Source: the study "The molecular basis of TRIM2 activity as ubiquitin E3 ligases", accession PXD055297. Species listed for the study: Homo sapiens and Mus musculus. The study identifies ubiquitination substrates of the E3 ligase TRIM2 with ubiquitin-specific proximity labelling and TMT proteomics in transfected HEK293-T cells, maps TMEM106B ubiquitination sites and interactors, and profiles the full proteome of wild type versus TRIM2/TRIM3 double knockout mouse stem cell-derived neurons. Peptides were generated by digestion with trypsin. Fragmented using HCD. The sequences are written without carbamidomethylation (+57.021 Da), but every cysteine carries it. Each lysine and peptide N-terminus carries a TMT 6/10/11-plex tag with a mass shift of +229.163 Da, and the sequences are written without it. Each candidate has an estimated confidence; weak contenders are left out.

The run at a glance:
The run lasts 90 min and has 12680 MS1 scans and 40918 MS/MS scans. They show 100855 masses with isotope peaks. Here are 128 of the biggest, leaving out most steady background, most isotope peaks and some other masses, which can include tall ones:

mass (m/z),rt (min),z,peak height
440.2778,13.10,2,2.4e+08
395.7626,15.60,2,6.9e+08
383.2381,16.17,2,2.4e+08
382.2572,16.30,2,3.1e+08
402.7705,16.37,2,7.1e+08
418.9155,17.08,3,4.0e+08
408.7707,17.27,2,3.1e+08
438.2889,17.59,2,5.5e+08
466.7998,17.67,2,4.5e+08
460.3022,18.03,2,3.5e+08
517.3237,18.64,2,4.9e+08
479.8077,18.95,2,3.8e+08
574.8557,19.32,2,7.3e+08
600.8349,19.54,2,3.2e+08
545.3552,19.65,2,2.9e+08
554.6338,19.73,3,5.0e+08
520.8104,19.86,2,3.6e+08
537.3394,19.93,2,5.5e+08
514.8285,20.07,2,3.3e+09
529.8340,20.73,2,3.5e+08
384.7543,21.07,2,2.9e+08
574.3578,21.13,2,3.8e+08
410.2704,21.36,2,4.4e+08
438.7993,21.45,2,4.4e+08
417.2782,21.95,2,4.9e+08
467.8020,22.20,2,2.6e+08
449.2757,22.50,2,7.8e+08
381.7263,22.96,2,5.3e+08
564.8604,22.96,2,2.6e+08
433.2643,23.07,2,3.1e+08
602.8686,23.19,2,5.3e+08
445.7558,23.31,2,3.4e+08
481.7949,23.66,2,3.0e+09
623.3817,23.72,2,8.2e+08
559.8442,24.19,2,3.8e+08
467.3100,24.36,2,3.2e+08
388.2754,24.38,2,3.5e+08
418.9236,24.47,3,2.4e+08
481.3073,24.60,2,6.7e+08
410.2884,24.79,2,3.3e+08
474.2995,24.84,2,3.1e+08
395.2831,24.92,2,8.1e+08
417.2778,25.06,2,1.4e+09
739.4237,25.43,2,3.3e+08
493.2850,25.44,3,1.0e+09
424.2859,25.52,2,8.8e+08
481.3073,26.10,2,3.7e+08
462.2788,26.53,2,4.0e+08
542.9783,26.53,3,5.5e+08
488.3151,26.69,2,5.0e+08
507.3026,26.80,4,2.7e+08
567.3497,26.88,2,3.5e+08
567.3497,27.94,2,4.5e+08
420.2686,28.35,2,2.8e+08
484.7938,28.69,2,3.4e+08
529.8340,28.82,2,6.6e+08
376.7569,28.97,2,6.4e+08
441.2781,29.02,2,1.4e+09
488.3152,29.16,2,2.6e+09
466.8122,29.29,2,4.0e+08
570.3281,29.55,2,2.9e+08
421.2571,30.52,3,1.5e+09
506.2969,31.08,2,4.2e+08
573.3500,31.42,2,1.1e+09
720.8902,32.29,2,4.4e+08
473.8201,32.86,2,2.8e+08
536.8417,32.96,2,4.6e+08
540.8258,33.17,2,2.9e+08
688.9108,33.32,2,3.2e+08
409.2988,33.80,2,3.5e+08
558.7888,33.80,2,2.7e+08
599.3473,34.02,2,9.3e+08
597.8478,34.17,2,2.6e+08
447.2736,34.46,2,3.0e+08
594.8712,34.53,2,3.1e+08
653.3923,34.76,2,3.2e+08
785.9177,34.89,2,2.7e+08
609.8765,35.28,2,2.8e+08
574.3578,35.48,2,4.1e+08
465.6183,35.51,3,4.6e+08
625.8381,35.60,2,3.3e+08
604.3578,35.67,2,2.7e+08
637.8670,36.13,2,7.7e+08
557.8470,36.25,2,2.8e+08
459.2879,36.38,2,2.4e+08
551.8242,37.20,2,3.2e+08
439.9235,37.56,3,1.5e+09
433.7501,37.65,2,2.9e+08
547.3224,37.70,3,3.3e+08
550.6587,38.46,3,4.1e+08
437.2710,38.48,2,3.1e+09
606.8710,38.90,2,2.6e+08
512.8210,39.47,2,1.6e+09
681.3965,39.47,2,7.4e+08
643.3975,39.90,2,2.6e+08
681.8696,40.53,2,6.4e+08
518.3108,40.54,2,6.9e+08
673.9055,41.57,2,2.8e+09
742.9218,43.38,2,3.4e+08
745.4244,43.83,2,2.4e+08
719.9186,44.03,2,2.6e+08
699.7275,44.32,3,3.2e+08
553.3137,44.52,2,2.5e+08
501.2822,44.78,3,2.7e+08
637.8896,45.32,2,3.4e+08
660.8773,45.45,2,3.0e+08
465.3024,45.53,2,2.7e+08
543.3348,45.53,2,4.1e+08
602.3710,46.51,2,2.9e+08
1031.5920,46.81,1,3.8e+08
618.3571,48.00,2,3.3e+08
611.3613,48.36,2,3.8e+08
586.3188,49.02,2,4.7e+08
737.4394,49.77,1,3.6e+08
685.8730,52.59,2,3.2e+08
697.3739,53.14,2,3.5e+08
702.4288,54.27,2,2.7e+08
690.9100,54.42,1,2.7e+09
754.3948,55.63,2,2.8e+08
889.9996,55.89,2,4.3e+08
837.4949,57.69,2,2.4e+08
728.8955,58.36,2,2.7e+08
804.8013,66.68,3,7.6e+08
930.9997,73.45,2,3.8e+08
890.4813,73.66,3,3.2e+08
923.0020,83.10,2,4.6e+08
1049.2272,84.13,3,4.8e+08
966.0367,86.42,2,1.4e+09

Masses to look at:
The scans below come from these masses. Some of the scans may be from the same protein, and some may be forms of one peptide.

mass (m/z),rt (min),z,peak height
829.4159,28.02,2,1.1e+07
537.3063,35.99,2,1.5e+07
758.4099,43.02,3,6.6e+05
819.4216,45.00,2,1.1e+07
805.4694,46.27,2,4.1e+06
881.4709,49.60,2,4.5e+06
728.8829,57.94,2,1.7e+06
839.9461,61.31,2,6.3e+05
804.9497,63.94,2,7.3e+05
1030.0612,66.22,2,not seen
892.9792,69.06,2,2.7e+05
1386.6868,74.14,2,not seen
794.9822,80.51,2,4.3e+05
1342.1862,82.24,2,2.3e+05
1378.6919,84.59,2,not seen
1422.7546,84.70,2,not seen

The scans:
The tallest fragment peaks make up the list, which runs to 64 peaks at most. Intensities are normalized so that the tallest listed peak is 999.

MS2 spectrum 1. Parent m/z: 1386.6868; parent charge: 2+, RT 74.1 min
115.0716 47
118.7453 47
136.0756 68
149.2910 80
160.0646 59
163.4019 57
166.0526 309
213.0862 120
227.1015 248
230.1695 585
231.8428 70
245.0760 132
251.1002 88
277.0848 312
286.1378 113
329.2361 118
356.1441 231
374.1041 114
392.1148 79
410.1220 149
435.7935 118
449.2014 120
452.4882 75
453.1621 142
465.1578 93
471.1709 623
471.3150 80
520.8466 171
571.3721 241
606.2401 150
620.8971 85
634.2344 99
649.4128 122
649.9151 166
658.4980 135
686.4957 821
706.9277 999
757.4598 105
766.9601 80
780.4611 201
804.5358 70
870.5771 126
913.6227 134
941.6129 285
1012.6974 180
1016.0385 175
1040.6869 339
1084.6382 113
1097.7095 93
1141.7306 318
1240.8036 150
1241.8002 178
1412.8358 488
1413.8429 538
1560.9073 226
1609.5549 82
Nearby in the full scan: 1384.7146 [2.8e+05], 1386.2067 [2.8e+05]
Possible sequences:
- VKPSAVTVGDFPEEDYGLDEM[Oxidation], probability 0.99
Matched peaks:
y1: 166.0526
y3: 410.1220
b1: 329.2361
b2: 686.4957
b4: 870.5771
b5: 941.6129
b6: 1040.6869
b7: 1141.7306
b8: 1240.8036
b10: 1412.8358
b10^2: 706.9277
b11^2: 780.4611
y2-H2O: 277.0848
y3-H2O: 392.1148
a2: 658.4980
a5: 913.6227
PE internal: 227.1015
ED internal: 245.0760
GLD internal: 286.1378
PEE internal: 356.1441
DYGL internal: 449.2014
EDYG internal: 465.1578
PEED internal: 471.1709
PEEDY internal: 634.2344
imm(Y): 136.0756
cleaved tag: 230.1695
b8 isotope: 1241.8002
b10 isotope: 1413.8429

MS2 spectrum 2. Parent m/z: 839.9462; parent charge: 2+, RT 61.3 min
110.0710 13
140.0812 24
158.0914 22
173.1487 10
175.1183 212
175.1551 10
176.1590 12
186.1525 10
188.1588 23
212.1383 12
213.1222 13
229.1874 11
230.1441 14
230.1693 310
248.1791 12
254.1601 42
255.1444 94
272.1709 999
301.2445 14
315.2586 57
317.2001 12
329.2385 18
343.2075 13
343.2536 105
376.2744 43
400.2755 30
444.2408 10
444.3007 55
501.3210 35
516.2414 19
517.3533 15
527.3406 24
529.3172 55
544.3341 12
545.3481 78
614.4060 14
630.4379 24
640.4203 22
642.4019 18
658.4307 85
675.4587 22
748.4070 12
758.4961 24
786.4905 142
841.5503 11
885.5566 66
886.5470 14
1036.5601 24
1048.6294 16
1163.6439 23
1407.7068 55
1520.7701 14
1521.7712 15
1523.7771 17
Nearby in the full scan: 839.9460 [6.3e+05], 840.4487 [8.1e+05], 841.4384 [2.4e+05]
Possible sequences:
- LTTLQVYDEDPR, probability 0.99
Matched peaks:
y1: 175.1183
y2: 272.1709
y4: 516.2414
b1: 343.2536
b2: 444.3007
b3: 545.3481
b4: 658.4307
b5: 786.4905
b6: 885.5566
b7: 1048.6294
b8: 1163.6439
b10: 1407.7068
y1-NH3: 158.0914
y2-H2O: 254.1601
y2-NH3: 255.1444
b3-H2O: 527.3406
b4-H2O: 640.4203
a1: 315.2586
a3: 517.3533
a4: 630.4379
a5: 758.4961
TTLQ internal: 444.2408
cleaved tag: 230.1693

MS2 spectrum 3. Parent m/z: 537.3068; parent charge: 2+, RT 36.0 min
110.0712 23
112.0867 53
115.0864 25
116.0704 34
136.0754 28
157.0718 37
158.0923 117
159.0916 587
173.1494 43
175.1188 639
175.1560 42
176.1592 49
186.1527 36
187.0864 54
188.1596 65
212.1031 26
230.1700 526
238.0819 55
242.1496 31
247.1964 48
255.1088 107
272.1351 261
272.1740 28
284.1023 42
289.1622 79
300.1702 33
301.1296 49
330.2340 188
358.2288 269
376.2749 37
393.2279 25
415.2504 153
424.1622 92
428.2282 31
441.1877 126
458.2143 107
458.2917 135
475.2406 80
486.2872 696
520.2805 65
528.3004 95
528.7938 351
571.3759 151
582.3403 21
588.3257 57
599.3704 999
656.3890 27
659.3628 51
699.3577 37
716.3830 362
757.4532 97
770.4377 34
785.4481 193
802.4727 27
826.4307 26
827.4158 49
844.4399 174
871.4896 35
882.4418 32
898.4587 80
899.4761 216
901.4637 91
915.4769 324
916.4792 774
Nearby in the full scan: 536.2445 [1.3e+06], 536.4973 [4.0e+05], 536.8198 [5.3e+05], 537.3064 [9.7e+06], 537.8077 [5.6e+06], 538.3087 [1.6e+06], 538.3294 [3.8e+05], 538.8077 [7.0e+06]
Possible sequences:
- QGALWNR, probability 0.99
Matched peaks:
y1: 175.1188
y2: 289.1622
y3: 475.2406
y4: 588.3257
y5: 659.3628
y6: 716.3830
b1: 358.2288
b2: 415.2504
b3: 486.2872
b4: 599.3704
b5: 785.4481
y1-NH3: 158.0923
y2-NH3: 272.1351
y3-NH3: 458.2143
y6-NH3: 699.3577
b4-NH3: 582.3403
a1: 330.2340
a3: 458.2917
a4: 571.3759
a5: 757.4532
parent-H2O^2: 528.3004
parent-NH3^2: 528.7938
GAL internal: 242.1496
LW-CO internal: 272.1740
LW internal: 300.1702
WN internal: 301.1296
GALW internal: 428.2282
imm(R-NH3): 112.0867
imm(W): 159.0916
cleaved tag: 230.1700

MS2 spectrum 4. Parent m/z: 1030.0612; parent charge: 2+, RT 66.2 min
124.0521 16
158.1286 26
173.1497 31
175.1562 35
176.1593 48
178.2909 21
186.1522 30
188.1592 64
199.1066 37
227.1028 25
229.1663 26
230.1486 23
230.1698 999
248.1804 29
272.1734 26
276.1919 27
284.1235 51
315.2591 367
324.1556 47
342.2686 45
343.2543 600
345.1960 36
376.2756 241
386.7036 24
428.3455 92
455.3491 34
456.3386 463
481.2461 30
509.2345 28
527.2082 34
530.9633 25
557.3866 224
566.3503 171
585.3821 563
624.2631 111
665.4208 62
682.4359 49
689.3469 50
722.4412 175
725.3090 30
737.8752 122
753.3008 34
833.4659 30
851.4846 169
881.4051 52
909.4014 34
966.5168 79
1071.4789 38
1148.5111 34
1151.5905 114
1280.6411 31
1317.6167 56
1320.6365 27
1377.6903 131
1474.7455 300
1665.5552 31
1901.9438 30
Possible sequences:
- ILEPPEGQDEGVW[Trp->Kynurenin]K, probability 0.90
Matched peaks:
y1: 376.2756
y2: 566.3503
y3: 665.4208
y4: 722.4412
y5: 851.4846
y6: 966.5168
y8: 1151.5905
y9: 1280.6411
y10: 1377.6903
y10^2: 689.3469
y11: 1474.7455
y11^2: 737.8752
b1: 343.2543
b2: 456.3386
b3: 585.3821
b4: 682.4359
y5-H2O: 833.4659
a1: 315.2591
a2: 428.3455
a3: 557.3866
EP-CO internal: 199.1066
EP internal: 227.1028
PEG internal: 284.1235
EPP internal: 324.1556
PPEGQ internal: 509.2345
PEGQD internal: 527.2082
PPEGQD internal: 624.2631
cleaved tag: 230.1698

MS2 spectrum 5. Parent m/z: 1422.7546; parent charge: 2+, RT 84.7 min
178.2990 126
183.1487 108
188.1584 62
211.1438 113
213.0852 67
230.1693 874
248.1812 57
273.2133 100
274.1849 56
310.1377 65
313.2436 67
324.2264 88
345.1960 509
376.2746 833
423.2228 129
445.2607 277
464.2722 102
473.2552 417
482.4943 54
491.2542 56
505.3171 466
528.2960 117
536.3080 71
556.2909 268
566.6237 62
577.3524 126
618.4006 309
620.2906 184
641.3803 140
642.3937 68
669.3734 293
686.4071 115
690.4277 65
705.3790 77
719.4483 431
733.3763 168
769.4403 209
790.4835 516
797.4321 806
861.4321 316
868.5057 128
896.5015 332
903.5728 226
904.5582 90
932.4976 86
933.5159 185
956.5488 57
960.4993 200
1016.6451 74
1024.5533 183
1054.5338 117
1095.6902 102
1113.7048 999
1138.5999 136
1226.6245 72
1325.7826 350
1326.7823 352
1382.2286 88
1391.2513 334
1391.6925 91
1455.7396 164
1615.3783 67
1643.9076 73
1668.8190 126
Possible sequences:
- DQM[Oxidation]LQVQNSTEPDPLLATLEK, probability 0.99
Matched peaks:
y1: 376.2746
y2: 505.3171
y3: 618.4006
y4: 719.4483
y5: 790.4835
y6: 903.5728
y7: 1016.6451
y8: 1113.7048
y10: 1325.7826
b1: 345.1960
b2: 473.2552
b3: 620.2906
b4: 733.3763
b5: 861.4321
b6: 960.4993
y8-H2O: 1095.6902
y12-H2O^2: 769.4403
b3-CH4SO: 556.2909
b4-CH4SO: 669.3734
b5-CH4SO: 797.4321
b6-CH4SO: 896.5015
b7-CH4SO: 1024.5533
b8-CH4SO: 1138.5999
a2: 445.2607
a4: 705.3790
PL-CO internal: 183.1487
PL internal: 211.1438
PD internal: 213.0852
PDP internal: 310.1377
PLL internal: 324.2264
PDPL internal: 423.2228
PDPLL internal: 536.3080
cleaved tag: 230.1693
y10 isotope: 1326.7823

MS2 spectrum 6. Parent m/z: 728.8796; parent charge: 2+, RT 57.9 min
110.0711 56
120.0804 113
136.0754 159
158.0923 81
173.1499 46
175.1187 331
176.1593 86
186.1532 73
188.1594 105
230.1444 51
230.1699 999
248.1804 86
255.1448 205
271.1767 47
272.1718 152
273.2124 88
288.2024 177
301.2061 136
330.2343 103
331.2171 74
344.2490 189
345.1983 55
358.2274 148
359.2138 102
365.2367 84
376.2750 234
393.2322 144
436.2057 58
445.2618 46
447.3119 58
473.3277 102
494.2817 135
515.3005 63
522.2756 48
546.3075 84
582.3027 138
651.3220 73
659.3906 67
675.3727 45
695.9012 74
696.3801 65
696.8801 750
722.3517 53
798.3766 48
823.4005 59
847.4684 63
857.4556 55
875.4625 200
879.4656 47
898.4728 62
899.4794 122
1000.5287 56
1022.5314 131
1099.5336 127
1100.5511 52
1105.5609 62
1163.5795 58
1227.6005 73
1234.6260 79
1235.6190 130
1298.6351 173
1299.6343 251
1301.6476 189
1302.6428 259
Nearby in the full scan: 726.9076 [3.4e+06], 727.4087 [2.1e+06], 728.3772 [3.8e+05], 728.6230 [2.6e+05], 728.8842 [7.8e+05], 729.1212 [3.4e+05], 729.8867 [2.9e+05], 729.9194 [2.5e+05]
Possible sequences:
- QSTLSEFYPR, probability 0.90
Matched peaks:
y1: 175.1187
y2: 272.1718
y4: 582.3027
y6: 798.3766
y9: 1099.5336
b1: 358.2274
b2: 445.2618
b3: 546.3075
b4: 659.3906
b6: 875.4625
b7: 1022.5314
y1-NH3: 158.0923
y2-NH3: 255.1448
b6-H2O: 857.4556
a1: 330.2343
a6: 847.4684
imm(F): 120.0804
imm(Y): 136.0754
cleaved tag: 230.1699

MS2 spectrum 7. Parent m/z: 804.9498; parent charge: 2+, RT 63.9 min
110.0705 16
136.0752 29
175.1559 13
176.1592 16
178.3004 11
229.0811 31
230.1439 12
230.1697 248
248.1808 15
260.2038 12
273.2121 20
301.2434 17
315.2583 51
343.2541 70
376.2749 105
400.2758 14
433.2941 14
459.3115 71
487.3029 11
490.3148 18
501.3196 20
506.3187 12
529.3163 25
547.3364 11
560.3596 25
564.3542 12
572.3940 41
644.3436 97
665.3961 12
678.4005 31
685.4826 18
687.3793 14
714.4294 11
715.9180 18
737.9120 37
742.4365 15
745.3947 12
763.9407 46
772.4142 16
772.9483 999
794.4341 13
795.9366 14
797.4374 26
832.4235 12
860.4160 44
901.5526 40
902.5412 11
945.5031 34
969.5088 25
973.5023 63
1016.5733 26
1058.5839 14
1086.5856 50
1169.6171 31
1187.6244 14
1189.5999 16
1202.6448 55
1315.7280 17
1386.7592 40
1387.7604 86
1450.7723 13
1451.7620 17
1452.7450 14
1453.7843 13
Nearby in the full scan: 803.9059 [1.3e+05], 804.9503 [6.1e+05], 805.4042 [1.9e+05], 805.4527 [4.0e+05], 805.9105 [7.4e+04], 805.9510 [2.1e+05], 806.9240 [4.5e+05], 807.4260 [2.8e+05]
Possible sequences:
- LGEDESLLM[Oxidation]K, probability 0.99
Matched peaks:
y1: 376.2749
b1: 343.2541
b2: 400.2758
b3: 529.3163
b4: 644.3436
b6: 860.4160
b7: 973.5023
b8: 1086.5856
y2-CH4SO: 459.3115
y3-CH4SO: 572.3940
y4-CH4SO: 685.4826
y6-CH4SO: 901.5526
y7-CH4SO: 1016.5733
y9-CH4SO: 1202.6448
b9-CH4SO: 1169.6171
a1: 315.2583
a3: 501.3196
a6: 832.4235
a7: 945.5031
a8: 1058.5839
parent-CH4SO^2: 772.9483
parent-H2O^2: 795.9366
cleaved tag: 230.1697

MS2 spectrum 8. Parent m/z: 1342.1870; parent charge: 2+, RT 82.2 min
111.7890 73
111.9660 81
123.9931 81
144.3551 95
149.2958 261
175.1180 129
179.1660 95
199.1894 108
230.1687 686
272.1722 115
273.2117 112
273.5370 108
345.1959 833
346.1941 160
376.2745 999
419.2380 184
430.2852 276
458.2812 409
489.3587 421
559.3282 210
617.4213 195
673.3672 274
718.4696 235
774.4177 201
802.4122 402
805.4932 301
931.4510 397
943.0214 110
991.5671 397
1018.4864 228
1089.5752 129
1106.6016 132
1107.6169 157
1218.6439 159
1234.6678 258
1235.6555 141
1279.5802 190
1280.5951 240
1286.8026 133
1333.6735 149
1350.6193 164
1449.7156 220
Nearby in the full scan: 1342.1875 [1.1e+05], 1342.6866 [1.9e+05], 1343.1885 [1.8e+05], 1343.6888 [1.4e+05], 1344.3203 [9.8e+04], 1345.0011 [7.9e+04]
Possible sequences:
- DITNEESFNAVQDWSTQIK, probability 0.99
Matched peaks:
y1: 376.2745
y2: 489.3587
y3: 617.4213
y4: 718.4696
y5: 805.4932
y6: 991.5671
y7: 1106.6016
y8: 1234.6678
b1: 345.1959
b2: 458.2812
b3: 559.3282
b4: 673.3672
b5: 802.4122
b6: 931.4510
b7: 1018.4864
b9: 1279.5802
b10: 1350.6193
b11: 1449.7156
y7-NH3: 1089.5752
a2: 430.2852
a5: 774.4177
parent-NH3^2: 1333.6735
cleaved tag: 230.1687

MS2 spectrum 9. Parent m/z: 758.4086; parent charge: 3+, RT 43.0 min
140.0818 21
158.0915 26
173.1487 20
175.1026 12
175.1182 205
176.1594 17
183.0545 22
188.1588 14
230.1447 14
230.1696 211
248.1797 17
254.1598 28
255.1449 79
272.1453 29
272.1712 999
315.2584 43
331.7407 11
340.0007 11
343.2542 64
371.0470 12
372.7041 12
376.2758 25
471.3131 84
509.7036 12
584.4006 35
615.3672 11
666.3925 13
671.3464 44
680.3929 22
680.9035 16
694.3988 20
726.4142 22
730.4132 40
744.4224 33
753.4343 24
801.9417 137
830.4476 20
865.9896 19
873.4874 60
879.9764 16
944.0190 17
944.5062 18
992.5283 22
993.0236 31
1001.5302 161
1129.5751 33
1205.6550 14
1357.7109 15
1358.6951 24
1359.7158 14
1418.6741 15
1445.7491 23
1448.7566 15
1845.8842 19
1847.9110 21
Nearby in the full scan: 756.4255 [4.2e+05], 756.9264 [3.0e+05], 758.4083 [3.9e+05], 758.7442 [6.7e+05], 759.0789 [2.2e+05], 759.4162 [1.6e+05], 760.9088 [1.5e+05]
Possible sequences:
- LQLSSDKEQN[Deamidated]GVQDPR, probability 0.99
Matched peaks:
y1: 175.1182
y2: 272.1712
y6: 671.3464
b1: 343.2542
b2: 471.3131
b3: 584.4006
b6: 873.4874
b8^2: 680.3929
b9^2: 744.4224
b10^2: 801.9417
b11^2: 830.4476
b12^2: 879.9764
b13^2: 944.0190
b14^2: 1001.5302
y1-NH3: 158.0915
y2-H2O: 254.1598
y2-NH3: 255.1449
b14-H2O^2: 992.5283
b14-NH3^2: 993.0236
a1: 315.2584
KEQ internal: 615.3672
cleaved tag: 230.1696

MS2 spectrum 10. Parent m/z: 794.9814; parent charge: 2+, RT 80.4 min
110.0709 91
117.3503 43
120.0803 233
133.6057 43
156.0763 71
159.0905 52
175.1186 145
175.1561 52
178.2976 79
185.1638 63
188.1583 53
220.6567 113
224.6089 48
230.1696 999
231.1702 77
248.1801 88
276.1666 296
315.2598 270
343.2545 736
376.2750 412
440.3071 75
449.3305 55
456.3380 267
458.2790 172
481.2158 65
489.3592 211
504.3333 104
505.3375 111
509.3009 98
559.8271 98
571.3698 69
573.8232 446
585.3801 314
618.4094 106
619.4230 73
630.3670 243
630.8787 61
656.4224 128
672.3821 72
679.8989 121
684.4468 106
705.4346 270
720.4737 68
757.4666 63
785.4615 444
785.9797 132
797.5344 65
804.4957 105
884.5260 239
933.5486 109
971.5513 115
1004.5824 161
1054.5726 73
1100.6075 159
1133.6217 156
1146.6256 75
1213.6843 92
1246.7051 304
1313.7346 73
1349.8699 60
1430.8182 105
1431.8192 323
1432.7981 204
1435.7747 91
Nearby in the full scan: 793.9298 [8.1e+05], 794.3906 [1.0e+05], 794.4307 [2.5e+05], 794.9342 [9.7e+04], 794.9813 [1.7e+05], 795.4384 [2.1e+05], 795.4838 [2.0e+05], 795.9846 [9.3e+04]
Possible sequences:
- LLEAEVSELK, probability 0.99
Matched peaks:
y1: 376.2750
y2: 489.3592
y3: 618.4094
y4: 705.4346
y5: 804.4957
y6: 933.5486
y7: 1004.5824
y8: 1133.6217
y9: 1246.7051
b1: 343.2545
b2: 456.3380
b3: 585.3801
b4: 656.4224
b5: 785.4615
b6: 884.5260
b7: 971.5513
b8: 1100.6075
b9: 1213.6843
a1: 315.2598
a5: 757.4666
parent-H2O^2: 785.9797
cleaved tag: 230.1696
cleaved tag isotope: 231.1702

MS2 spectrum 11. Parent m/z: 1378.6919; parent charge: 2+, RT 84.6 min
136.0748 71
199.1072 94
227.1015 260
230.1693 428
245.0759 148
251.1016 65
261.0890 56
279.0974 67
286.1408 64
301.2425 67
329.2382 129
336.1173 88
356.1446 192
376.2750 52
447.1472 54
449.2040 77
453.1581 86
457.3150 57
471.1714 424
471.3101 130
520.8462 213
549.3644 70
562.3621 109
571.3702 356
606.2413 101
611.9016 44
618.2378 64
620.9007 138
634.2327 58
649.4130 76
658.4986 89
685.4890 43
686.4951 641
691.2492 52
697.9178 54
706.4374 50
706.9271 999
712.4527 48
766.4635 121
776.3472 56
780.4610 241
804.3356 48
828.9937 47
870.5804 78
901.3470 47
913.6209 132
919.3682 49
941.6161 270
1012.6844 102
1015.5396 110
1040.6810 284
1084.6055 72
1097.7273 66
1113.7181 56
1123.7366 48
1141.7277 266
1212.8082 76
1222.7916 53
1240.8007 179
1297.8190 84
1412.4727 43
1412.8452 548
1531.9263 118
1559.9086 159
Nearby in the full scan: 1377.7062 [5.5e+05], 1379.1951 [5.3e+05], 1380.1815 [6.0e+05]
Compared with scan 1, this peptide measures about 15.99 Da lighter. Recurring here: scan 1's b4, b5, b6, b7, b8, b10, b10^2 and b11^2.
Possible sequences:
- VKPSAVTVGDFPEEDYGLDEM, probability 0.99
Matched peaks:
y2: 279.0974
b1: 329.2382
b2: 686.4951
b4: 870.5804
b5: 941.6161
b6: 1040.6810
b7: 1141.7277
b8: 1240.8007
b9: 1297.8190
b10: 1412.8452
b10^2: 706.9271
b11: 1559.9086
b11^2: 780.4610
b12^2: 828.9937
b15^2: 1015.5396
y2-H2O: 261.0890
b8-H2O: 1222.7916
b10-H2O^2: 697.9178
a1: 301.2425
a2: 658.4986
a5: 913.6209
a6: 1012.6844
a8: 1212.8082
a11: 1531.9263
PE-CO internal: 199.1072
PE internal: 227.1015
ED internal: 245.0759
GLD internal: 286.1408
DYG internal: 336.1173
PEE internal: 356.1446
DYGL internal: 449.2040
PEED internal: 471.1714
PEEDY internal: 634.2327
imm(Y): 136.0748
cleaved tag: 230.1693

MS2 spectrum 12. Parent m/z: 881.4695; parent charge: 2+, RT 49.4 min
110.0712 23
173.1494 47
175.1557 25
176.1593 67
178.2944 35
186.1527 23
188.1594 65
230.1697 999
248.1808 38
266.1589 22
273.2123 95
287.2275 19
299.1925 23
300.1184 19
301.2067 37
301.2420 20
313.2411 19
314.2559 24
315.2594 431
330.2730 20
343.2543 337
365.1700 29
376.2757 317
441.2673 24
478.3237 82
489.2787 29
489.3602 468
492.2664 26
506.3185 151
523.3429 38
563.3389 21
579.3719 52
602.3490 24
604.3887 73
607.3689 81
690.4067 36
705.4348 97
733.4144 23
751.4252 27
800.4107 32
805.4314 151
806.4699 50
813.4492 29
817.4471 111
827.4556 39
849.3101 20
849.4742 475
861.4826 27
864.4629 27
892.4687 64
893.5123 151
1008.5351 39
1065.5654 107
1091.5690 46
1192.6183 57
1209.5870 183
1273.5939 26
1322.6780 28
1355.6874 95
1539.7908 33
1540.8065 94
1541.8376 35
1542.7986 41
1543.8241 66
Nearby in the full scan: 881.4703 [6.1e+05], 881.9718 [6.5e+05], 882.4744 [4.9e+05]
Possible sequences:
- IYTM[Oxidation]DSTTDIK, probability 0.99
Matched peaks:
y1: 376.2757
y2: 489.3602
y3: 604.3887
y4: 705.4348
y5: 806.4699
y6: 893.5123
y7: 1008.5351
b1: 343.2543
b2: 506.3185
b3: 607.3689
b9: 1273.5939
y9-CH4SO: 1192.6183
y10-CH4SO: 1355.6874
b4-CH4SO: 690.4067
b5-CH4SO: 805.4314
b9-CH4SO: 1209.5870
a1: 315.2594
a2: 478.3237
a3: 579.3719
parent-CH4SO^2: 849.4742
cleaved tag: 230.1697

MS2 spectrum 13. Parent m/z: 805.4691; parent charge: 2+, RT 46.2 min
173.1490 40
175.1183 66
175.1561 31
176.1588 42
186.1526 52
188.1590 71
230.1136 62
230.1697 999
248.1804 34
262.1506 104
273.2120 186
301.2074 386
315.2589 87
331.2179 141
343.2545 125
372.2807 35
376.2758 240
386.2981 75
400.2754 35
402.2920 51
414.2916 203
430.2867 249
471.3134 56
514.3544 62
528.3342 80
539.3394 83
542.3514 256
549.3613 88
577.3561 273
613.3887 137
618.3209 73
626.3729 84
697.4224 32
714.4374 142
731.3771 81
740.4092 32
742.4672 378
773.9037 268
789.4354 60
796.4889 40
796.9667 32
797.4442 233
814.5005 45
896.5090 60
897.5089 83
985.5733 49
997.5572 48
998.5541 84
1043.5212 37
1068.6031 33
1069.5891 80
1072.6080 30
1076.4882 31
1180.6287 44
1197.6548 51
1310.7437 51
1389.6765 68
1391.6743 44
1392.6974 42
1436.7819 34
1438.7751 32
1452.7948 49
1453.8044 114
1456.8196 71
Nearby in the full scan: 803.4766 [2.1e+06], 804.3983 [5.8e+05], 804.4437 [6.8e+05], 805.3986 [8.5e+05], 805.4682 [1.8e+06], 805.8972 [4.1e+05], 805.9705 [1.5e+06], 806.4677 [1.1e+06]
Possible sequences:
- ALQATVGNSYK, probability 0.99
Matched peaks:
y1: 376.2758
y2: 539.3394
y3: 626.3729
y4: 740.4092
y5: 797.4442
y6: 896.5090
y7: 997.5572
y8: 1068.6031
b1: 301.2074
b2: 414.2916
b3: 542.3514
b4: 613.3887
b5: 714.4374
b6-NH3: 796.4889
a1: 273.2120
a2: 386.2981
a3: 514.3544
parent-NH3^2: 796.9667
cleaved tag: 230.1697

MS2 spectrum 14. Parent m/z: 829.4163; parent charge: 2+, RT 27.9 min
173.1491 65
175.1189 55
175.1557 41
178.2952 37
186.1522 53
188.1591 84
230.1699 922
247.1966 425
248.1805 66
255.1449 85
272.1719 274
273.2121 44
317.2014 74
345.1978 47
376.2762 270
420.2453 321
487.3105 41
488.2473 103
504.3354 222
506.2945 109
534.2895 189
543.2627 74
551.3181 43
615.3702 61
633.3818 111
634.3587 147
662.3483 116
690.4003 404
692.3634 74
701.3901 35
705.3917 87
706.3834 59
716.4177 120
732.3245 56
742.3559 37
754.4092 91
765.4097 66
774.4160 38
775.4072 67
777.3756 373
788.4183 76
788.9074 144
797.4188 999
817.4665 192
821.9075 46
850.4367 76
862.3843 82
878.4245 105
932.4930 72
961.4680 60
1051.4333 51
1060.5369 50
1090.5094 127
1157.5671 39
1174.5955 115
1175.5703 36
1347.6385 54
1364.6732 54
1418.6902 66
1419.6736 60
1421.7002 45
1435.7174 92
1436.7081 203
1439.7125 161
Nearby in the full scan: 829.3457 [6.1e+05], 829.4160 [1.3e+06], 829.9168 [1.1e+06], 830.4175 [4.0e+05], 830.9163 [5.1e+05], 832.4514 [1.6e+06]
Possible sequences:
- W[Trp->Kynurenin]NQDTM[Oxidation]EQK, probability 0.90
Matched peaks:
y1: 376.2762
y2: 504.3354
y3: 633.3818
b1: 420.2453
b2: 534.2895
b3: 662.3483
b4: 777.3756
b5: 878.4245
y2-NH3: 487.3105
y3-H2O: 615.3702
y4-CH4SO: 716.4177
y5-CH4SO: 817.4665
y6-CH4SO: 932.4930
y8-CH4SO: 1174.5955
b7-CH4SO: 1090.5094
a2: 506.2945
a3: 634.3587
parent-CH4SO^2: 797.4188
cleaved tag: 230.1699

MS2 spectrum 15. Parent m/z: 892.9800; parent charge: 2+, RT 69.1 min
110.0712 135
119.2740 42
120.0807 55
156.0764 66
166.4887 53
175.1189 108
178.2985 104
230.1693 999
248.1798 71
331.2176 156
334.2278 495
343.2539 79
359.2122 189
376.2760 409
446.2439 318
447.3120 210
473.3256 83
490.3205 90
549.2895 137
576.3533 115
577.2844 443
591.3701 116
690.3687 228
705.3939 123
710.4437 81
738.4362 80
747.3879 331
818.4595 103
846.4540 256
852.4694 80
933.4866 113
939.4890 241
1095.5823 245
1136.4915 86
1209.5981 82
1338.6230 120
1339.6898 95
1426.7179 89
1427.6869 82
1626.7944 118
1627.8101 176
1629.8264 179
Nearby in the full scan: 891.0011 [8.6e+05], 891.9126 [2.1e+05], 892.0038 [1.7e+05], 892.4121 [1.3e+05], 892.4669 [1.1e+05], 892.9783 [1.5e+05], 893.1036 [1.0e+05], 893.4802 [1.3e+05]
Possible sequences:
- ESMIGVSFEEAK, probability 0.99
Matched peaks:
y1: 376.2760
y2: 447.3120
y3: 576.3533
y4: 705.3939
y5: 852.4694
y6: 939.4890
y8: 1095.5823
y10: 1339.6898
b1: 359.2122
b2: 446.2439
b3: 577.2844
b4: 690.3687
b5: 747.3879
b6: 846.4540
b7: 933.4866
b9: 1209.5981
b10: 1338.6230
a1: 331.2176
a3: 549.2895
a6: 818.4595
imm(F): 120.0807
cleaved tag: 230.1693

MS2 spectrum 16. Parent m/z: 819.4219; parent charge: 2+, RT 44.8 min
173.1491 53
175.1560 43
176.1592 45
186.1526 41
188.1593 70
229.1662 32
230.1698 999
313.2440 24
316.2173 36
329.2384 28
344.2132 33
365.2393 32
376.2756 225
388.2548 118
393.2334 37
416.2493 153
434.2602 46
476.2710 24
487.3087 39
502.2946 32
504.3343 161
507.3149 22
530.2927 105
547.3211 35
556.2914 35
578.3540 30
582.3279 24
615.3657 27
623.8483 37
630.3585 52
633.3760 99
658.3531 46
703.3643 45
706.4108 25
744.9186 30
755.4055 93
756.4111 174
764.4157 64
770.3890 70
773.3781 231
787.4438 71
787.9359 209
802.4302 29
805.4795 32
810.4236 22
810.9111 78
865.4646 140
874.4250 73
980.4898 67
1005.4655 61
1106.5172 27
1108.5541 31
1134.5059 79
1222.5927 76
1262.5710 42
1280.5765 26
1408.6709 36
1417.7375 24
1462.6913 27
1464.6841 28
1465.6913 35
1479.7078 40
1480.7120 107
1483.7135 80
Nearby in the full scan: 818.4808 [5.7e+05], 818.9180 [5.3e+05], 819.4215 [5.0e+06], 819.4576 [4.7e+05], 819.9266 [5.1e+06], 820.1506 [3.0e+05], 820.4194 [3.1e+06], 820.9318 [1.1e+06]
Against scan 14, this peptide measures about 19.99 Da lighter. Recurring here: that scan's y1, y2 and y3.
Possible sequences:
- WNQDTMEQK, probability 0.99
Matched peaks:
y1: 376.2756
y2: 504.3343
y3: 633.3760
y4: 764.4157
y5: 865.4646
y6: 980.4898
y7: 1108.5541
y8: 1222.5927
b1: 416.2493
b2: 530.2927
b3: 658.3531
b4: 773.3781
b5: 874.4250
b6: 1005.4655
b7: 1134.5059
b8: 1262.5710
y2-NH3: 487.3087
y3-H2O: 615.3657
a1: 388.2548
a2: 502.2946
a3: 630.3585
a7: 1106.5172
parent-H2O^2: 810.4236
parent-NH3^2: 810.9111
cleaved tag: 230.1698

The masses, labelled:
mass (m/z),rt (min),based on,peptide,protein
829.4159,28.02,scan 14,W[Trp->Kynurenin]NQDTM[Oxidation]EQK,Sf1
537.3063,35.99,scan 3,QGALWNR,Lman2l
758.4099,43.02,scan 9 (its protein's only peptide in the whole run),LQLSSDKEQN[Deamidated]GVQDPR,Pdgfc (rests on one peptide)
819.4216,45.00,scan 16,WNQDTMEQK,Sf1
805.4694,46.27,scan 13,ALQATVGNSYK,Lamp1
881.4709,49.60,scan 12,IYTM[Oxidation]DSTTDIK,Lamp1
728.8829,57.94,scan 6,QSTLSEFYPR,Atp6v1b2
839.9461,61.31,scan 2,LTTLQVYDEDPR,Ankzf1
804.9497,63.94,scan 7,LGEDESLLM[Oxidation]K,Ppp6r3
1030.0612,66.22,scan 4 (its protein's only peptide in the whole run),ILEPPEGQDEGVW[Trp->Kynurenin]K,Mob4 (rests on one peptide)
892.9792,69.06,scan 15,ESMIGVSFEEAK,Stxbp4
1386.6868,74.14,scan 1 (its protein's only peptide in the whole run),VKPSAVTVGDFPEEDYGLDEM[Oxidation],Tbcb (rests on one peptide)
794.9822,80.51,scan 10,LLEAEVSELK,Stxbp4
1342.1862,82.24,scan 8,DITNEESFNAVQDWSTQIK,Rab3c (or a close relative)
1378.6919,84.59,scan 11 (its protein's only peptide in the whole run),VKPSAVTVGDFPEEDYGLDEM,Tbcb (rests on one peptide)
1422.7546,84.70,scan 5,DQM[Oxidation]LQVQNSTEPDPLLATLEK,Ppp6r3

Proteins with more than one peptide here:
- Scans 5 and 7: 2 peptides of Serine/threonine-protein phosphatase 6 regulatory subunit 3 (Ppp6r3, Q922D4). These scans cover residues 96-105 and 224-244 of its 844 residues.
- Scans 10 and 15: 2 peptides of Syntaxin-binding protein 4 (Stxbp4, Q9WV89). These scans cover residues 76-87 and 380-389 of its 557 residues.
- Scans 12 and 13: 2 peptides of Lysosome-associated membrane glycoprotein 1 (Lamp1, P11438). These scans cover residues 130-140 and 316-326 of its 406 residues.